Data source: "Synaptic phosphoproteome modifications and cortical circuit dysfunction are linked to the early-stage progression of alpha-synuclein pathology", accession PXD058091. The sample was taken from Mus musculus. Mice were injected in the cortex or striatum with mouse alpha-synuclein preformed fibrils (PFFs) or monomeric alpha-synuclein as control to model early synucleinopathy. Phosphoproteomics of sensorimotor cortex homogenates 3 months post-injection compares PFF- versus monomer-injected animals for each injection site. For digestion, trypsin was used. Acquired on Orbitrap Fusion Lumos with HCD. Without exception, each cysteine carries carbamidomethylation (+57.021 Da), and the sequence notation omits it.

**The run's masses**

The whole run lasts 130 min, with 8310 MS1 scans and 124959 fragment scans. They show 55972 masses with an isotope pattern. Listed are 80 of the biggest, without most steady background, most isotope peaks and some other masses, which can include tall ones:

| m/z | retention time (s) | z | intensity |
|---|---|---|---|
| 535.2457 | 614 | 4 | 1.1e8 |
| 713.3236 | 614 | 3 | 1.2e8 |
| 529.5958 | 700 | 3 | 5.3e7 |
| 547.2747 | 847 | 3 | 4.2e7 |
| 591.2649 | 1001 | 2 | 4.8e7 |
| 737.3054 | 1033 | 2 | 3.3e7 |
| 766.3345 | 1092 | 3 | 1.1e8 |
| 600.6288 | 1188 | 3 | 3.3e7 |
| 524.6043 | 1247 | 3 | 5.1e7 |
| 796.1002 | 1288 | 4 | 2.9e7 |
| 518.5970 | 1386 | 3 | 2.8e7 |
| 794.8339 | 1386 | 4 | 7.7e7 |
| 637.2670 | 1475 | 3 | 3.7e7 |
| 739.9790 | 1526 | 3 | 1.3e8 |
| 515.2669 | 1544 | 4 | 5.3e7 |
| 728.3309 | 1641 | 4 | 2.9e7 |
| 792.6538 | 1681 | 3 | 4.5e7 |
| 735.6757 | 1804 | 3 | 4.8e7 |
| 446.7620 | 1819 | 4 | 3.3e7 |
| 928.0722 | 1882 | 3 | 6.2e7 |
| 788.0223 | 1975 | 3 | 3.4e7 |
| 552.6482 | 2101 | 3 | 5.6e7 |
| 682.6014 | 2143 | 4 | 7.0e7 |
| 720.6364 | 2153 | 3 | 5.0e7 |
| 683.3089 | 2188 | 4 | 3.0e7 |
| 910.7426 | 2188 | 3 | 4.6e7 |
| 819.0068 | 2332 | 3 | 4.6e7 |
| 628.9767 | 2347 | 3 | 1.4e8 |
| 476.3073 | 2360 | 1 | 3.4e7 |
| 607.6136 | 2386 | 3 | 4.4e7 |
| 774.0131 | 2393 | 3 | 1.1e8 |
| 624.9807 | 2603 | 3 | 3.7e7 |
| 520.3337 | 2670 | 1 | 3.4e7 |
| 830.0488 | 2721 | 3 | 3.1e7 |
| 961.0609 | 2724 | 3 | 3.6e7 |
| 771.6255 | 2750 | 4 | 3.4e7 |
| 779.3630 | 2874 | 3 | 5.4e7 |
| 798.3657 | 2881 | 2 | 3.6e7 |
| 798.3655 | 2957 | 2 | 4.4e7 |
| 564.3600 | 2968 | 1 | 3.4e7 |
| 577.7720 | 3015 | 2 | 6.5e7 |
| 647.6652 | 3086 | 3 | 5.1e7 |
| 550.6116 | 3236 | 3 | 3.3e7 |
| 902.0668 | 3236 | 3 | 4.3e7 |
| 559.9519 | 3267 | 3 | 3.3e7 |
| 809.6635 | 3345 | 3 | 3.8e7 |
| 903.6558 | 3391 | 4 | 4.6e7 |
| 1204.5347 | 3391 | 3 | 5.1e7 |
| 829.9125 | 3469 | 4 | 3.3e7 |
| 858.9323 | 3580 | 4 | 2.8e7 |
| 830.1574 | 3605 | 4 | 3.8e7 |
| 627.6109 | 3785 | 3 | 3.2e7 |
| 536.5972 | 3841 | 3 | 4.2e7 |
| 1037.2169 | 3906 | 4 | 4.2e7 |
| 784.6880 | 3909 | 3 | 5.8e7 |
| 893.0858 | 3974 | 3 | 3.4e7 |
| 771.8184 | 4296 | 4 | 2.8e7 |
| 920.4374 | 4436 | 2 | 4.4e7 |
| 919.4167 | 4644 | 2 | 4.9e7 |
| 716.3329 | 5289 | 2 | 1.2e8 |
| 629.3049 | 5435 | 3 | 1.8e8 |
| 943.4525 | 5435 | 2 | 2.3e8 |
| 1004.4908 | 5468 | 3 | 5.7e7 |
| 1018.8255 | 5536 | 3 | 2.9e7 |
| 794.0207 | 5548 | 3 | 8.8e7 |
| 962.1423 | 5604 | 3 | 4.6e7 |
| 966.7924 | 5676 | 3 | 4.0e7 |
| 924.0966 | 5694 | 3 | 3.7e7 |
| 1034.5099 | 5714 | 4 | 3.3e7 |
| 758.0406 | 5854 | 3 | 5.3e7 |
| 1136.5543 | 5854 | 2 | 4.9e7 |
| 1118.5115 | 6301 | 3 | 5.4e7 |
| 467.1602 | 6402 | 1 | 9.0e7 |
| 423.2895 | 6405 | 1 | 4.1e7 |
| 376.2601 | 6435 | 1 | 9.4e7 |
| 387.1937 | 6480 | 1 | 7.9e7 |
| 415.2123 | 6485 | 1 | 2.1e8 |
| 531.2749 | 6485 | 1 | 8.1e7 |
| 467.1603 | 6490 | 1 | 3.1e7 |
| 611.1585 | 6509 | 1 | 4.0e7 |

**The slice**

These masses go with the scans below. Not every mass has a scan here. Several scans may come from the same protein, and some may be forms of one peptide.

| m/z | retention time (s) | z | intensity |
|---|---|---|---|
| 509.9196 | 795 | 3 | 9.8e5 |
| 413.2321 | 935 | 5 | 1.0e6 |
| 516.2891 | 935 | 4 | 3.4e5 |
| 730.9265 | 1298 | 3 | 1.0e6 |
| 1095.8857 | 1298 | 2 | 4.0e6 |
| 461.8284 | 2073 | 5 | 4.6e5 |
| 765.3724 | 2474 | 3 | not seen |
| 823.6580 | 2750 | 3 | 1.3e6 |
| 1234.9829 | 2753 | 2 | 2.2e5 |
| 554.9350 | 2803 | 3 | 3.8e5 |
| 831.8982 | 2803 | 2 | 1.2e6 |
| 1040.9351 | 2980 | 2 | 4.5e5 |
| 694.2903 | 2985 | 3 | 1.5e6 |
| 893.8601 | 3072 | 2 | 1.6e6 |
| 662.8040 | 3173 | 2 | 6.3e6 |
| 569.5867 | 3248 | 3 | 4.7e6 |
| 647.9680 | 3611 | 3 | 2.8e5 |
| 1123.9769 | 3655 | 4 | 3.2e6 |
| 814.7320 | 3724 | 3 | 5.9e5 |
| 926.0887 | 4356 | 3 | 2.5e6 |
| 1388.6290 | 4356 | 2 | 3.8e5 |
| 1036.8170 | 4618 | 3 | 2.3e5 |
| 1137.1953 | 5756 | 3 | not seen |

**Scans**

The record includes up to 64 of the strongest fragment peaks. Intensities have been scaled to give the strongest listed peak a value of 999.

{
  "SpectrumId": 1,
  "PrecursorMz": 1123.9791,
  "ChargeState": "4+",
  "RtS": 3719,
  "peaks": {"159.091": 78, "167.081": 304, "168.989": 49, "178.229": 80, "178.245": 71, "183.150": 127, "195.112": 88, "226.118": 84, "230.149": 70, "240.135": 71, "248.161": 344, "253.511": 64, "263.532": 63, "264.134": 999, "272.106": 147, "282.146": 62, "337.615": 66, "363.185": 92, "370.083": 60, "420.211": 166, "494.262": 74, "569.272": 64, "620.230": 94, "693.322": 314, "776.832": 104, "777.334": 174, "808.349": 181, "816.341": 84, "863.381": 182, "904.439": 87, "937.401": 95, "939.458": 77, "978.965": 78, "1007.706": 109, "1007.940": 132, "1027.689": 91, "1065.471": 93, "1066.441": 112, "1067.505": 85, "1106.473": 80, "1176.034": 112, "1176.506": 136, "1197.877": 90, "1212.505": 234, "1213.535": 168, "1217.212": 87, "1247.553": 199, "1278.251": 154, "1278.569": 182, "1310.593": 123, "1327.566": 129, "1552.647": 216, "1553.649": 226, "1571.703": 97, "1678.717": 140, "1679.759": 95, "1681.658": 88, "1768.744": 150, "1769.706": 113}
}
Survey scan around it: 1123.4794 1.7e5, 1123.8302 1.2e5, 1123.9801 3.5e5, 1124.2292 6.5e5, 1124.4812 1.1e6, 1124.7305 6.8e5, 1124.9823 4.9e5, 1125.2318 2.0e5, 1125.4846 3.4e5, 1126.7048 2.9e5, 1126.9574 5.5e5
Assignments: y2 248.16, y3 363.19, y4 420.21, y6 693.32, y7 808.35, y8 937.40, y10 1212.51, y11 1327.57, y13 1552.65, y13++ 776.83, y15 1768.74, y20++ 1176.03, y35+++ 1310.59, b3 370.08, y2-H2O 230.15, b3-H3PO4 272.11, b19-H3PO4++ 939.46, int(PPS-H2O) 264.13, int(PPS) 282.15, W immonium 159.09, y13++ M+1 777.33, y13 M+1 1553.65
Peptide candidates:
#1 MAS[+79.9663]PPPSGPPSAAHTPFHQS[+79.9663]PVEEKSEPQDFQEDSWGDTK (tentative, 50%)
#2 MAS[+79.9663]PPPSGPPSAAHT[+79.9663]PFHQSPVEEKSEPQDFQEDSWGDTK (speculative, 20%)
#3 MAS[+79.9663]PPPSGPPS[+79.9663]AAHTPFHQSPVEEKSEPQDFQEDSWGDTK (speculative, 5%)
#4 MAS[+79.9663]PPPS[+79.9663]GPPSAAHTPFHQSPVEEKSEPQDFQEDSWGDTK (speculative, 5%)
#5 another sequence or form (speculative, 20%)
Positional isomers that this scan does not fully resolve.
Source protein: Microtubule-associated protein 1A (Map1a, Q9QYR6)

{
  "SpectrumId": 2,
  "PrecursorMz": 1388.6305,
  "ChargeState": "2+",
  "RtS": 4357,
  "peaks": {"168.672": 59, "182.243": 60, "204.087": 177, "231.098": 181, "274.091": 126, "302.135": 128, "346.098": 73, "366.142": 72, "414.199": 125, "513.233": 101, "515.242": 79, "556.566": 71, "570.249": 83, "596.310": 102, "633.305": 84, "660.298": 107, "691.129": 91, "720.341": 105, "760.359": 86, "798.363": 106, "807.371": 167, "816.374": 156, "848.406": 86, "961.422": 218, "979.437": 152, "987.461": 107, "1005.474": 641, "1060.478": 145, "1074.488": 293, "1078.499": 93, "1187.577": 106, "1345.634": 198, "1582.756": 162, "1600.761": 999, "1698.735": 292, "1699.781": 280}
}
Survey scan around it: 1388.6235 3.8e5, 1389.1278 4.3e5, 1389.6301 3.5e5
Assignments: y5 633.31, y6 720.34, y7 807.37, y9 1005.47, y16 1698.74, b2 231.10, b3 302.14, b8 816.37, b9 979.44, b10 1078.50, y9-H2O 987.46, y10-H3PO4 1074.49, y11-H3PO4 1187.58, y13-H3PO4 1345.63, y16-H3PO4 1600.76, b5-H2O 513.23, b6-H2O 570.25, b8-H2O 798.36, b9-H2O 961.42, int(QGLD) 414.20
Peptide candidates:
#1 TEATQGLDYVPSAGTIS[+79.9663]PTSSLEEDK (good, 90%)
Source protein: Microtubule-associated protein 1A (Map1a, Q9QYR6)

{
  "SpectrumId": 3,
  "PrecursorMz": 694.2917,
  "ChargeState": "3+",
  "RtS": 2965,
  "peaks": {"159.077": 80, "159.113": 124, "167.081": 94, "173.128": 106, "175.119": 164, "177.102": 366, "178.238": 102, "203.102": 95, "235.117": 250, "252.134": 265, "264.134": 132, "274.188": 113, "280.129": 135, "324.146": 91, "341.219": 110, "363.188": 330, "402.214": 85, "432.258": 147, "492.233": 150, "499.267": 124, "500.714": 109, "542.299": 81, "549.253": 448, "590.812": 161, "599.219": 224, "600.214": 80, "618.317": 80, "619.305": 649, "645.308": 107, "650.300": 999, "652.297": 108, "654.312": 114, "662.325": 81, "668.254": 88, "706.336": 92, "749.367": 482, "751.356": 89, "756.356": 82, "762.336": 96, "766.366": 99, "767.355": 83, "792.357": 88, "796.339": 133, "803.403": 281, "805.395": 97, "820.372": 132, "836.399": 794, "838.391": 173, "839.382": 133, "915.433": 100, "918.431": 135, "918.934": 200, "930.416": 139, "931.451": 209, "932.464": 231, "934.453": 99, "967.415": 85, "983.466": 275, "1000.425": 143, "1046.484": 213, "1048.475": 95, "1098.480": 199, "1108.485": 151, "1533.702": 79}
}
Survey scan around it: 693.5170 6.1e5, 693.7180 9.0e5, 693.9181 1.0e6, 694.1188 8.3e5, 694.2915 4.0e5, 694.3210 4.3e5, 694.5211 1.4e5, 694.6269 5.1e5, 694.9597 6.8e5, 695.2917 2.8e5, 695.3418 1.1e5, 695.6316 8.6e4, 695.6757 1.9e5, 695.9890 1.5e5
Assignments: y3 363.19, y4 492.23, y5 549.25, y6 650.30, y7 749.37, y8 836.40, y9 983.47, b4-H3PO4 402.21, b5-H3PO4 499.27, b7-H3PO4 756.36, b9-H3PO4 1000.43, b9-H3PO4++ 500.71, a2 177.10
Peptide candidates:
#1 GFKS[+79.9663]PPCEDFSVTGESEK (firm, 99%)
Source protein: Microtubule-associated protein 1A (Map1a, Q9QYR6)

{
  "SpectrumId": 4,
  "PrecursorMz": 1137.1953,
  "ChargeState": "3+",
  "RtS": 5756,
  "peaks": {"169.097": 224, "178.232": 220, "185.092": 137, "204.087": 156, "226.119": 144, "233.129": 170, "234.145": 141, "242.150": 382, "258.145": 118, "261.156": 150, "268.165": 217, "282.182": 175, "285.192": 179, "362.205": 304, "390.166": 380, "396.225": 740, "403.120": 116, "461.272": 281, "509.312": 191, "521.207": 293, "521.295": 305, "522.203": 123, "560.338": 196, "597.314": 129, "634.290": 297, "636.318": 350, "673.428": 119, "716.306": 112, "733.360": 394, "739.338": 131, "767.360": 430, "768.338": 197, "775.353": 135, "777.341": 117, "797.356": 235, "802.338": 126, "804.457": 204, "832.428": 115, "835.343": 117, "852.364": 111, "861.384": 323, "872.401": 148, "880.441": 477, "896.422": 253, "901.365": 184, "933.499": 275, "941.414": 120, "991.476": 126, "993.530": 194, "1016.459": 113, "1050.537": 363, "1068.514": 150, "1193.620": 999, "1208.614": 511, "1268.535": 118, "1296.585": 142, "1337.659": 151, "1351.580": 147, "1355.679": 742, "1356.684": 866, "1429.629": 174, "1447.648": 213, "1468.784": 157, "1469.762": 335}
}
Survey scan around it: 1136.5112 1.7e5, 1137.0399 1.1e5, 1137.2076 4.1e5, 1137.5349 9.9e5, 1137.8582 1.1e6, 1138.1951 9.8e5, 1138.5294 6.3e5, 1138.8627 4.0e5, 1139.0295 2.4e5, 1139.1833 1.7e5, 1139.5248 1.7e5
Assignments: y2 261.16, y3 362.21, y4 461.27, y5 560.34, y6 673.43, y7 804.46, y8 933.50, y10 1193.62, y10++ 597.31, y11 1356.68, y12 1469.76, b2 242.15, b7-H3PO4 775.35, b8-H3PO4 872.40, b10-H3PO4 1016.46, b15-H3PO4 1447.65, int(PGL) 268.17, int(PYE) 390.17, int(PGLQ) 396.23, int(PYEM) 521.21, int(PYEML) 634.29, int(PYEMLV) 733.36
Peptide candidates:
#1 LQSTEFS[+79.9663]PSGSEAGSPGLQIYPYEMLVVTNK (tentative, 50%)
#2 LQSTEFSPSGSEAGS[+79.9663]PGLQIYPYEMLVVTNK (speculative, 15%)
#3 LQS[+79.9663]TEFSPSGSEAGSPGLQIYPYEMLVVTNK (speculative, 10%)
#4 LQST[+79.9663]EFSPSGSEAGSPGLQIYPYEMLVVTNK (speculative, 5%)
#5 another sequence or form (speculative, 20%)
Positional isomers that this scan does not fully resolve.
Source protein: a variant or close relative of Dematin (Dmtn, Q9WV69)

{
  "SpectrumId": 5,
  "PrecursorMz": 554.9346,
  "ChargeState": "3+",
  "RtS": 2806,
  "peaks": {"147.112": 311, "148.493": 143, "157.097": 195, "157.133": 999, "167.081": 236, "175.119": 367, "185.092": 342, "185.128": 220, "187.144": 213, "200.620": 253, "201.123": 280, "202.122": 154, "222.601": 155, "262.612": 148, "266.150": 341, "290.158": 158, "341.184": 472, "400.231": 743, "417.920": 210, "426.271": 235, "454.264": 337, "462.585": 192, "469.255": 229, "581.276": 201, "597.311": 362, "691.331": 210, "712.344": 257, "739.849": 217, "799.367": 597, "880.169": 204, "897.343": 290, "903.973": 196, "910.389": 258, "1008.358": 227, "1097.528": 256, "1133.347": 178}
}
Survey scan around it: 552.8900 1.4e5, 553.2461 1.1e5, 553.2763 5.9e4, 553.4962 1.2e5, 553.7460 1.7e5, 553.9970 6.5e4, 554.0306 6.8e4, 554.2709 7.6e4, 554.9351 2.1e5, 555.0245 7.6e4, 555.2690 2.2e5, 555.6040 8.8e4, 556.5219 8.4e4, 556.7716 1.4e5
Assignments: y1 175.12, y3 400.23, y3++ 200.62, y7 897.34, y13++ 739.85, b2 185.13, y4-H3PO4 469.26, y5-H3PO4 597.31, y6-H3PO4 712.34, y7-H3PO4 799.37, y10-H3PO4 1097.53, a2 157.13, int(VG) 157.10, int(PS-H2O) 167.08, int(PS) 185.09, int(PSVG) 341.18, int(PSVGL) 454.26
Peptide candidates:
#1 ALPSVGLQSDQS[+79.9663]PQR (firm, 99%)
Source protein: Anion exchange protein 3 (Slc4a3, P16283)

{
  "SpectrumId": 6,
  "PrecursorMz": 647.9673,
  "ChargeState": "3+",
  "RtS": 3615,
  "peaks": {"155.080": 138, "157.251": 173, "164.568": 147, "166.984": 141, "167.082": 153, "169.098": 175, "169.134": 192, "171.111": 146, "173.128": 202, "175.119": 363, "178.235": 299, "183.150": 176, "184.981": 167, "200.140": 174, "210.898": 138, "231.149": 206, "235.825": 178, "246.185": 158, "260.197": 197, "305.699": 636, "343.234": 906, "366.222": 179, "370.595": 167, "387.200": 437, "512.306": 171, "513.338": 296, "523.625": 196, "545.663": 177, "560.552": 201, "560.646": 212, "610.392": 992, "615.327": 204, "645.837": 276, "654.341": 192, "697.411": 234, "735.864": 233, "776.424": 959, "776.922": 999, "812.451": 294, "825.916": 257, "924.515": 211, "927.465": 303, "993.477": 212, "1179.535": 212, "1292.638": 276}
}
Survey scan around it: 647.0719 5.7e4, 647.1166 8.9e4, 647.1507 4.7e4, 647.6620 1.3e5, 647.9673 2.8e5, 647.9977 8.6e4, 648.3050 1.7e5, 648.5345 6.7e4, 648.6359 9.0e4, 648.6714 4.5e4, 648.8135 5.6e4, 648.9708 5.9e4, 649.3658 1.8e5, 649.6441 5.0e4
Assignments: y3 343.23, y5 513.34, y6 610.39, y6++ 305.70, y8 812.45, b2 200.14
Peptide candidates:
#1 AKFS[+79.9663]IGSDEDDSPGLPVK (tentative, 55%)
#2 AKFSIGS[+79.9663]DEDDSPGLPVK (speculative, 35%)
Positional isomers that this scan does not fully resolve.
Source protein: Anion exchange protein 3 (Slc4a3, P16283)

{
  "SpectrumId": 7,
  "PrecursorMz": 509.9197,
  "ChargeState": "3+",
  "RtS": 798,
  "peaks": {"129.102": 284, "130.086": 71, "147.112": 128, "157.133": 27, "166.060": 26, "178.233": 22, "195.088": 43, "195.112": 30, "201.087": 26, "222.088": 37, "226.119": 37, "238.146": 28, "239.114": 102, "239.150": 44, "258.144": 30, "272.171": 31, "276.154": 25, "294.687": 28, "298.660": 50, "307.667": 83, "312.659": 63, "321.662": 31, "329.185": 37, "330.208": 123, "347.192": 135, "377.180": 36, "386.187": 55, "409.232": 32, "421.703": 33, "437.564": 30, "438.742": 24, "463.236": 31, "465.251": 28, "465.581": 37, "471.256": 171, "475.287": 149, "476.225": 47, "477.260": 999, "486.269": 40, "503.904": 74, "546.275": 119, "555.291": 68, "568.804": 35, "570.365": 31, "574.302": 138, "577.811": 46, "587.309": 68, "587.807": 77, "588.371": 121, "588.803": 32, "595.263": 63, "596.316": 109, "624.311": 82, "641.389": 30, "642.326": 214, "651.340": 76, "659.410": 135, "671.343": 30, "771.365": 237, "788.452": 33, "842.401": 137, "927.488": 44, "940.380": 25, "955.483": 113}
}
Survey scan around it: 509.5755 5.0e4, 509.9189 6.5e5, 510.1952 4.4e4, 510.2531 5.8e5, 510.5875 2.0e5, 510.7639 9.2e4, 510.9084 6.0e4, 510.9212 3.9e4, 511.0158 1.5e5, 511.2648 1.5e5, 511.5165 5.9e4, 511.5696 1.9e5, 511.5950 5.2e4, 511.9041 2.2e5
Assignments: y1 147.11, y2 276.15, y3 347.19, y4 475.29, y4++ 238.15, y5 588.37, y5++ 294.69, y6 659.41, y6++ 330.21, y7 788.45, b4 486.27, b8 940.38, y1-H2O 129.10, y1-NH3 130.09, y2-H2O 258.14, y3-H2O 329.19, y5-H2O 570.37, y6-H2O 641.39, y11-H3PO4++ 587.81, b2-NH3 239.15, b5-H3PO4 555.29, b6-H3PO4 642.33, b6-H3PO4++ 321.66, b7-H3PO4 771.37, b7-H3PO4++ 386.19, b8-H3PO4 842.40, b8-H3PO4++ 421.70, b9-H3PO4 955.48, b11-H3PO4++ 577.81, precursor-H3PO4+++ 477.26, int(EA) 201.09
Peptide candidates:
#1 VRTES[+79.9663]SEALKAEK (fair, 70%)
#2 VRTESS[+79.9663]EALKAEK (speculative, 30%)
Positional isomers that this scan does not fully resolve.
Source protein: Microtubule-associated protein 1A (Map1a, Q9QYR6)

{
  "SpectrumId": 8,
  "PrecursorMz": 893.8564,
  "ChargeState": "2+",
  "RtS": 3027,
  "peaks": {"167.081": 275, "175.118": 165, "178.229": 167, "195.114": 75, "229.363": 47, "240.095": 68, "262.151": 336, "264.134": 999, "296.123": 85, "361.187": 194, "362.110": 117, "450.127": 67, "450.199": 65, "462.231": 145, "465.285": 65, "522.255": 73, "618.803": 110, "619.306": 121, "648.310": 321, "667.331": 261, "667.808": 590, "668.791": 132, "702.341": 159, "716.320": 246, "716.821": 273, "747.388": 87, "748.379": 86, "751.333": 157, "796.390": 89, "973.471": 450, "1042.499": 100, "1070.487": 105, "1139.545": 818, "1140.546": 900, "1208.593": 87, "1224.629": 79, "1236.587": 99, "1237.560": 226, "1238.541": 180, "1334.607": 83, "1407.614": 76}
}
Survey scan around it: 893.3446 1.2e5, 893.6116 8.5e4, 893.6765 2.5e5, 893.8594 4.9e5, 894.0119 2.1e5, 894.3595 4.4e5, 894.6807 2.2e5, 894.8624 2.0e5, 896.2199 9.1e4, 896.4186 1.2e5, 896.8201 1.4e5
Assignments: y1 175.12, y2 262.15, y4 462.23, y5 648.31, y8 973.47, y12++ 716.32, y9-H3PO4 1042.50, y10-H3PO4 1139.55, y11-H3PO4++ 618.80, y12-H3PO4++ 667.33, int(S[+79.9663]PP) 362.11, y11-H3PO4++ M+1 619.31, y12++ M+1 716.82, y10-H3PO4 M+1 1140.55
Peptide candidates:
#1 STS[+79.9663]PPPS[+79.9663]PEVWAESR (tentative, 60%)
#2 S[+79.9663]TSPPPS[+79.9663]PEVWAESR (speculative, 25%)
#3 ST[+79.9663]SPPPS[+79.9663]PEVWAESR (speculative, 10%)
Positional isomers that this scan does not fully resolve.
Source protein: Dematin (Dmtn, Q9WV69)

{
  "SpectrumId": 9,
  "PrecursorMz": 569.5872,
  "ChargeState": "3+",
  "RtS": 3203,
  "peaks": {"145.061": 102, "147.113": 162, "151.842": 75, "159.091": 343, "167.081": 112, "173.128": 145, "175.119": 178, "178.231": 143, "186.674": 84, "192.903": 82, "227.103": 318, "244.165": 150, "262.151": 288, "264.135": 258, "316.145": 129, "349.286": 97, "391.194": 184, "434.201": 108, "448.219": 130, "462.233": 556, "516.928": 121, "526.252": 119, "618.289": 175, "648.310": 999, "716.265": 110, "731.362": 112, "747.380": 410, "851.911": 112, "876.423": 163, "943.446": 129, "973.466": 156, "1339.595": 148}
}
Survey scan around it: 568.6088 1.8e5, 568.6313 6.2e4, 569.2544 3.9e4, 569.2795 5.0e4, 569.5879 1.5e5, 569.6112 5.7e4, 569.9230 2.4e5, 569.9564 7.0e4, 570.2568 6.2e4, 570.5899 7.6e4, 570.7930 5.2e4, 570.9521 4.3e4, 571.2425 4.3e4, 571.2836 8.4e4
Assignments: y1 175.12, y2 262.15, y3 391.19, y4 462.23, y5 648.31, y6 747.38, y7 876.42, y8 973.47, y5-NH3++ 316.15, b7-H2O 716.27, int(PE) 227.10, W immonium 159.09
Peptide candidates:
#1 STS[+79.9663]PPPSPEVWAESR (tentative, 50%)
#2 S[+79.9663]TSPPPSPEVWAESR (speculative, 20%)
#3 STSPPPS[+79.9663]PEVWAESR (speculative, 15%)
#4 ST[+79.9663]SPPPSPEVWAESR (speculative, 10%)
Positional isomers that this scan does not fully resolve.
Source protein: Dematin (Dmtn, Q9WV69)

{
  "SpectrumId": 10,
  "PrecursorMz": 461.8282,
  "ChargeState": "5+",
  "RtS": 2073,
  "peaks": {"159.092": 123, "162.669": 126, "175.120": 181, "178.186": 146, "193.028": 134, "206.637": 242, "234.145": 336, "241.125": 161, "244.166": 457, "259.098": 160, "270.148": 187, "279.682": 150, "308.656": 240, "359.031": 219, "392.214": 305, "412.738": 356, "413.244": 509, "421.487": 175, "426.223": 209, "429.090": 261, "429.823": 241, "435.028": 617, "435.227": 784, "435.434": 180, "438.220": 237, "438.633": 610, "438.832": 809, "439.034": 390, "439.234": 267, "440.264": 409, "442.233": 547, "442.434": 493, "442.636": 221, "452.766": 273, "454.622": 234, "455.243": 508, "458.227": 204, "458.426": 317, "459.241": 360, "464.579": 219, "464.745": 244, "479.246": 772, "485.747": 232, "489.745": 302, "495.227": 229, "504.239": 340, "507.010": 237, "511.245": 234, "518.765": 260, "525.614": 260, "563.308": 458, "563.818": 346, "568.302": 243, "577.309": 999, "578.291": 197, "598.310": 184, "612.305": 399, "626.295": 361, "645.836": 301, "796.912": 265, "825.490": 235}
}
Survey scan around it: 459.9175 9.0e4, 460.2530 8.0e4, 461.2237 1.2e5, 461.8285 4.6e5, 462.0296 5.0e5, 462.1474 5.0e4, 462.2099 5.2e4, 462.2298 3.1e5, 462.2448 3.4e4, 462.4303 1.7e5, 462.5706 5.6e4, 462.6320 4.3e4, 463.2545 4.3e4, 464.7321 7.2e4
Assignments: y2 234.15, y4 392.21, y5 479.25, y6++ 308.66, y9++ 459.24, b8++ 504.24, b10++ 626.30, y3-H2O++ 159.09, y10-H2O++ 518.77, b4-H3PO4 440.26, b8-H2O++ 495.23, b10-H3PO4++ 577.31, b11-H3PO4++ 645.84, precursor-H3PO4^5 442.23, precursor-H2O^5 458.23, precursor-NH3^5 458.43, int(HTSL) 439.23, precursor-H3PO4^5 M+1 442.43, precursor-H3PO4^5 M+2 442.64
Peptide candidates:
#1 TRS[+79.9663]LPDRTPFHTSLHSGTSK (tentative, 55%)
#2 T[+79.9663]RSLPDRTPFHTSLHSGTSK (speculative, 30%)
#3 TRSLPDRT[+79.9663]PFHTSLHSGTSK (speculative, 5%)
Positional isomers that this scan does not fully resolve.
Source protein: Dematin (Dmtn, Q9WV69)

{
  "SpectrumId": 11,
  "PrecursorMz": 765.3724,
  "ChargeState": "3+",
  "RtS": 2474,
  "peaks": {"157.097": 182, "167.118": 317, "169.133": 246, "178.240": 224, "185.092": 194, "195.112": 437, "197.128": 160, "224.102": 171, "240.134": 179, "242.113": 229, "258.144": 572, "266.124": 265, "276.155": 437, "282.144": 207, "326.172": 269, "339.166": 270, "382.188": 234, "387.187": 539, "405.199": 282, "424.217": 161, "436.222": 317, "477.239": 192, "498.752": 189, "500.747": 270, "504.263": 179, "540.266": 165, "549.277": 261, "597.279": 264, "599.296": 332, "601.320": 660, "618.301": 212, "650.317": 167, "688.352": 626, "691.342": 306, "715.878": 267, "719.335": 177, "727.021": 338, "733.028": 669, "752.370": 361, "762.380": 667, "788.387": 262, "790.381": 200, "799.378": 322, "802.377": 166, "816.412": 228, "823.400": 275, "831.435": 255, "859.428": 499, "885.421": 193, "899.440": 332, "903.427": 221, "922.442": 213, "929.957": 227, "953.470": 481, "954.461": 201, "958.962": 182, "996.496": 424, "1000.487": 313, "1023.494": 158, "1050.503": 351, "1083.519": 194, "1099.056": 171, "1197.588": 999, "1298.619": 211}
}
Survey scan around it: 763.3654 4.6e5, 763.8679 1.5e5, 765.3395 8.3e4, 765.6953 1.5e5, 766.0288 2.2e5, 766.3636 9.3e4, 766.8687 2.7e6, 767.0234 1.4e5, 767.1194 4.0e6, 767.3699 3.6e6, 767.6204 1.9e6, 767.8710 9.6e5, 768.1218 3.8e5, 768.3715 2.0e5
Assignments: y2 276.16, y3 405.20, y4 504.26, y5 601.32, y6 688.35, y7 816.41, y8 953.47, y8++ 477.24, y10 1197.59, y10++ 599.30, y11 1298.62, y17++ 929.96, y20++ 1050.50, y21++ 1099.06, y21+++ 733.03, b2 195.11, b5 436.22, b9 788.39, b10 859.43, b11 996.50, b11++ 498.75, b12++ 549.28, y2-H2O 258.14, y3-H2O 387.19, y7-NH3 799.38, y9-NH3 1083.52, b12-H2O++ 540.27, a2 167.12, a10 831.44, int(PS-CO) 157.10, int(PV-CO) 169.13, int(PS) 185.09, int(PV) 197.13, int(PSG-H2O) 224.10, int(PSG) 242.11, int(HQ) 266.12, int(PPS) 282.14, int(PVE) 326.17, int(PPSG) 339.17, int(PFH) 382.19, int(PPSAA) 424.22, int(PFHQS) 597.28
Peptide candidates:
#1 PPPSGPPSAAHTPFHQSPVEEK (good, 90%)
Source protein: Microtubule-associated protein 1A (Map1a, Q9QYR6)

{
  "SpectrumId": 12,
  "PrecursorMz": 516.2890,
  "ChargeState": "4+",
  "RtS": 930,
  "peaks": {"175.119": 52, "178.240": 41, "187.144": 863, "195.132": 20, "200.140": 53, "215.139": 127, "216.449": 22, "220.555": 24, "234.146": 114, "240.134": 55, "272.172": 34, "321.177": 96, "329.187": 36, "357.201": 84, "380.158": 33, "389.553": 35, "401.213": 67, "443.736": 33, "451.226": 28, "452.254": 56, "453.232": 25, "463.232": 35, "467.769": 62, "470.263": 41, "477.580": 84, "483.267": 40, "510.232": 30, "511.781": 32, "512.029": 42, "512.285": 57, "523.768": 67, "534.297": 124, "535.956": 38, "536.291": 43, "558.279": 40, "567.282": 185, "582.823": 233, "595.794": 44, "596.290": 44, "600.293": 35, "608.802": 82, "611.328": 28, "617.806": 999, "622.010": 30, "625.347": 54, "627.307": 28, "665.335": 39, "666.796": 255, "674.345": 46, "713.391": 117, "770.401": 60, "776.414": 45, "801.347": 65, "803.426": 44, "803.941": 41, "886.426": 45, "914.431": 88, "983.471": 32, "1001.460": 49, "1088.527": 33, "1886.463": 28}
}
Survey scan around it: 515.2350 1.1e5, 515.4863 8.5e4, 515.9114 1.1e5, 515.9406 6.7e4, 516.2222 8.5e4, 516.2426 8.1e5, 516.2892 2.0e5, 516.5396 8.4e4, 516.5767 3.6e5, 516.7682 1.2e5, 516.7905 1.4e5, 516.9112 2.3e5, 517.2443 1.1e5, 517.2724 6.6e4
Assignments: y1 175.12, y3 401.21, y6 713.39, y6++ 357.20, y9++ 534.30, y10++ 582.82, y14++ 803.43, y14+++ 535.96, b2 200.14, b7 770.40, b11++ 611.33, y4-NH3 512.29, precursor-H2O++++ 511.78, precursor-NH3++++ 512.03, y14+++ M+1 536.29
Peptide candidates:
#1 KAKEPSEKPPEKPSKPER (firm, 99%)
Source protein: Microtubule-associated protein 1A (Map1a, Q9QYR6)

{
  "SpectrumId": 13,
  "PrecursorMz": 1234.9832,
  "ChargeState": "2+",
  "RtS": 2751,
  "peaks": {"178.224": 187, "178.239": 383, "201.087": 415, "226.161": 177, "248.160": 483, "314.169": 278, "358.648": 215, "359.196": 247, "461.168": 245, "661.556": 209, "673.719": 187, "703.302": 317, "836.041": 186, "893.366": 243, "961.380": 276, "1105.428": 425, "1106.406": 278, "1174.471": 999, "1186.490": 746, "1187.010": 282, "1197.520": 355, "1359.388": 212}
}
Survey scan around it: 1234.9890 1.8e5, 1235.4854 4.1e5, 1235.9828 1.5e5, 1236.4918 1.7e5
Assignments: y2 248.16, y7 893.37, b2 201.09, b3 314.17, b6 703.30, b8 961.38, b10 1197.52, y3-H2O 359.20, y10-H3PO4 1174.47
Peptide candidates:
#1 AELEEMEEVHPS[+79.9663]DEEEEETK (good, 90%)
Source protein: Microtubule-associated protein 1A (Map1a, Q9QYR6)

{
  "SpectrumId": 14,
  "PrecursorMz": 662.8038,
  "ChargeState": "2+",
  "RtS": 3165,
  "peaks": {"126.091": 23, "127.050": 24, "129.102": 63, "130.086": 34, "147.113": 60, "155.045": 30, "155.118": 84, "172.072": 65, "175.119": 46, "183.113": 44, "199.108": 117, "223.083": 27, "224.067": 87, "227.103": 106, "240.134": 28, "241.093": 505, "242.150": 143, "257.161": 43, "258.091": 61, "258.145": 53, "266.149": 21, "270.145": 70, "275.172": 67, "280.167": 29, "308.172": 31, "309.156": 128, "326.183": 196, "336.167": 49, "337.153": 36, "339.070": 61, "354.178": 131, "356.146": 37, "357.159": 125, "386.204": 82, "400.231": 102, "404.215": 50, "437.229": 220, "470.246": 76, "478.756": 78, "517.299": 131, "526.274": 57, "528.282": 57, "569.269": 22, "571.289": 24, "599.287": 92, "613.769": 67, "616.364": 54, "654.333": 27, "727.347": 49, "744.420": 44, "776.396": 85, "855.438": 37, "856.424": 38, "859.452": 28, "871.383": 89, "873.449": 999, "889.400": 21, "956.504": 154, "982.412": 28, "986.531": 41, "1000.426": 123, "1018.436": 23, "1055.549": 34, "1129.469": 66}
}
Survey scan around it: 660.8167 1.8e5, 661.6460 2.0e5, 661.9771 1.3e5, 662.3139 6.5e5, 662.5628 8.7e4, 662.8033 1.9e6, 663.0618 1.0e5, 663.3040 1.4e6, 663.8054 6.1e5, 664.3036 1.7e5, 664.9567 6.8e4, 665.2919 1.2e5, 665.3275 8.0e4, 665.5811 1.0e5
Assignments: y1 147.11, y2 275.17, y3 404.22, y4 517.30, y5 616.36, y6 776.40, y7 873.45, y7++ 437.23, y8 986.53, b2 172.07, b3 339.07, y1-H2O 129.10, y1-NH3 130.09, y2-H2O 257.16, y2-NH3 258.15, y3-H2O 386.20, y7-H2O 855.44, y7-NH3 856.42, y9-H3PO4 1055.55, y9-H3PO4++ 528.28, b2-NH3 155.05, b3-H3PO4 241.09, b4-H3PO4 354.18, int(PC) 258.09, int(PCV) 357.16, int(LPCV) 470.25, int(PCVLE) 599.29, int(PCVLEQ) 727.35
Peptide candidates:
#1 GNS[+79.9663]LPCVLEQK (firm, 99%)
Source protein: Dematin (Dmtn, Q9WV69)

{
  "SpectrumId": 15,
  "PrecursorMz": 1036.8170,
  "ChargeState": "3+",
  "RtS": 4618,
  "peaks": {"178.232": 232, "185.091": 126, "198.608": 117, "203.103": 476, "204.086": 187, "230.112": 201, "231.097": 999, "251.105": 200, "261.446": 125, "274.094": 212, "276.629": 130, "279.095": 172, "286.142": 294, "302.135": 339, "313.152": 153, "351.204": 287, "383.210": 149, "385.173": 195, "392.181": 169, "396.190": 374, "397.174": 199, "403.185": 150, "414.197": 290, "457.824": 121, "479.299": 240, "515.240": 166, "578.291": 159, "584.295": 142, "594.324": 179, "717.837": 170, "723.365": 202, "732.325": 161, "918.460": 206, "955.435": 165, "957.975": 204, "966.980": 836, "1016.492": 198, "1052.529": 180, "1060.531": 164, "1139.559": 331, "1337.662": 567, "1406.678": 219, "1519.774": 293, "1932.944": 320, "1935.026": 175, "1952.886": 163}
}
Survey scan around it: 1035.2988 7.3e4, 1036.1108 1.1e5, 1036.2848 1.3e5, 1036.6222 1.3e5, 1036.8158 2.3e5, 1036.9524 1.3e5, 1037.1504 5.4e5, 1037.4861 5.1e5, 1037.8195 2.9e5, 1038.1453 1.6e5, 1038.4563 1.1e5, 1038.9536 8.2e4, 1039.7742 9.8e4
Compared with scan 2, this peptide measures about 332.18 Da heavier. Shared peaks include that scan's b2 and b3. Shifted by that mass: that scan's y6 to 1052.53 (y9 here), y7 to 1139.56 (y10 here), y9 to 1337.66 (y12 here).
Assignments: y3 351.20, y4 479.30, y5 594.32, y6 723.37, y9 1052.53, y10 1139.56, y12 1337.66, b2 231.10, b3 302.14, b4 403.19, y13-H3PO4 1406.68, y14-H3PO4 1519.77, y18-H3PO4++ 918.46, y19-H3PO4 1932.94, y19-H3PO4++ 966.98, b4-H2O 385.17, a2 203.10, int(PS) 185.09, int(TQ) 230.11, int(GLD) 286.14, int(PSAG) 313.15, int(LDY) 392.18, int(QGLD) 414.20
Peptide candidates:
#1 TEATQGLDYVPSAGTIS[+79.9663]PTSSLEEDKGFK (good, 95%)
Source protein: Microtubule-associated protein 1A (Map1a, Q9QYR6)

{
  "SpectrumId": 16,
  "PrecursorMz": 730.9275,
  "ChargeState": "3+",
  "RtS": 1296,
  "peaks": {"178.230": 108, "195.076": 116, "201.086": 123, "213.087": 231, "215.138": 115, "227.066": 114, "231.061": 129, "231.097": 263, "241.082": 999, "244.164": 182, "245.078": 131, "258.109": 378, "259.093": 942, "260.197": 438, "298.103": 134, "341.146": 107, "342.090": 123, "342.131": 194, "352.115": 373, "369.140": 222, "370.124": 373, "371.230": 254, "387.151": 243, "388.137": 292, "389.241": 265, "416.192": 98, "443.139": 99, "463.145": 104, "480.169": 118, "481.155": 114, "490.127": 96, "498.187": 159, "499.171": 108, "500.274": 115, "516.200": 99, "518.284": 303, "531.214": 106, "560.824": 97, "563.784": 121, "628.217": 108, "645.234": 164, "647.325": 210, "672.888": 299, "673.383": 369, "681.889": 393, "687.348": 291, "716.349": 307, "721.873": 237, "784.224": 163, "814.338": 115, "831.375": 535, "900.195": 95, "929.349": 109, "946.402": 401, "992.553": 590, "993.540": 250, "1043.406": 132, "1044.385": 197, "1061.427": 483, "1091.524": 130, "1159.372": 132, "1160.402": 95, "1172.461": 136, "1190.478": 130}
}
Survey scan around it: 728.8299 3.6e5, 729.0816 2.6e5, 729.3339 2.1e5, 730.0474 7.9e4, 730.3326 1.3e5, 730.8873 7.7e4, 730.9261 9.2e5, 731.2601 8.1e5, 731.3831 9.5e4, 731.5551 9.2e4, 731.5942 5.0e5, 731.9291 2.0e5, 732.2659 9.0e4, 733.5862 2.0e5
Assignments: y2 260.20, y3 389.24, y4 518.28, y5 647.33, y6 814.34, y7 929.35, y8 1044.39, b3 258.11, b4 387.15, b5 516.20, b6 645.23, y3-H2O 371.23, y4-H2O 500.27, y6-H3PO4 716.35, y7-H3PO4 831.38, y7-H3PO4++ 416.19, y8-H3PO4 946.40, y9-H3PO4 1061.43, y9-H3PO4++ 531.21, y10-H3PO4 1190.48, b4-H2O 369.14, b5-H2O 498.19, int(EEE-H2O) 370.12, int(EEE) 388.14
Peptide candidates:
#1 GAEEEEEEEDDDS[+79.9663]EEEIK (firm, 99%)
Source protein: Dematin (Dmtn, Q9WV69)

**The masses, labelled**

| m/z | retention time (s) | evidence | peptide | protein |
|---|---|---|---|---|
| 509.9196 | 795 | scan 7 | VRTES[+79.9663]SEALKAEK (site uncertain) | Map1a |
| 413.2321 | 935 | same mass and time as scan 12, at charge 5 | KAKEPSEKPPEKPSKPER | Map1a |
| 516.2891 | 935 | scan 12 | KAKEPSEKPPEKPSKPER | Map1a |
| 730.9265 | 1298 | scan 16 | GAEEEEEEEDDDS[+79.9663]EEEIK | Dmtn |
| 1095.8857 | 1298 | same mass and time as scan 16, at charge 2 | GAEEEEEEEDDDS[+79.9663]EEEIK | Dmtn |
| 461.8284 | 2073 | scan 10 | TRS[+79.9663]LPDRTPFHTSLHSGTSK (site uncertain) | Dmtn |
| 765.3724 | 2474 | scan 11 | PPPSGPPSAAHTPFHQSPVEEK | Map1a |
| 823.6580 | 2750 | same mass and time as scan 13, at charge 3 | AELEEMEEVHPS[+79.9663]DEEEEETK | Map1a |
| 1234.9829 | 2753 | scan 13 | AELEEMEEVHPS[+79.9663]DEEEEETK | Map1a |
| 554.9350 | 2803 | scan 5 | ALPSVGLQSDQS[+79.9663]PQR | Slc4a3 |
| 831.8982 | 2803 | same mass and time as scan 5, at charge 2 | ALPSVGLQSDQS[+79.9663]PQR | Slc4a3 |
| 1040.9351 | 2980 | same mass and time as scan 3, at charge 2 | GFKS[+79.9663]PPCEDFSVTGESEK | Map1a |
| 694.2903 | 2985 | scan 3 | GFKS[+79.9663]PPCEDFSVTGESEK | Map1a |
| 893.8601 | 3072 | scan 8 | STS[+79.9663]PPPS[+79.9663]PEVWAESR (site uncertain) | Dmtn |
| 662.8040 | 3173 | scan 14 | GNS[+79.9663]LPCVLEQK | Dmtn |
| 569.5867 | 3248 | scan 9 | STS[+79.9663]PPPSPEVWAESR (site uncertain) | Dmtn |
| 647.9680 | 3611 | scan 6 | AKFS[+79.9663]IGSDEDDSPGLPVK (site uncertain) | Slc4a3 |
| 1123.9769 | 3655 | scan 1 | MAS[+79.9663]PPPSGPPSAAHTPFHQS[+79.9663]PVEEKSEPQDFQEDSWGDTK (site uncertain) | Map1a |
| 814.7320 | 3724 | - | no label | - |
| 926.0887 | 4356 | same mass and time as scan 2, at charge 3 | TEATQGLDYVPSAGTIS[+79.9663]PTSSLEEDK | Map1a |
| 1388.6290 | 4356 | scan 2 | TEATQGLDYVPSAGTIS[+79.9663]PTSSLEEDK | Map1a |
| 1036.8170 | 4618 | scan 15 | TEATQGLDYVPSAGTIS[+79.9663]PTSSLEEDKGFK | Map1a |
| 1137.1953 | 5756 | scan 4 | LQSTEFS[+79.9663]PSGSEAGSPGLQIYPYEMLVVTNK (site uncertain) | a variant or close relative of Dmtn |

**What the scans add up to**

- Scans 1, 2, 3, 7, 11, 12, 13 and 15: 8 peptides of Microtubule-associated protein 1A (Map1a, Q9QYR6). These scans cover residues 362-392, 656-675, 879-922 and 989-1028 of its 2776 residues.
- Scans 4, 8, 9, 10, 14 and 16: 5 peptides of Dematin (Dmtn, Q9WV69) or of its close relatives.
- Scans 5 and 6: 2 peptides of Anion exchange protein 3 (Slc4a3, P16283). These scans cover residues 164-181 and 187-201 of its 1227 residues.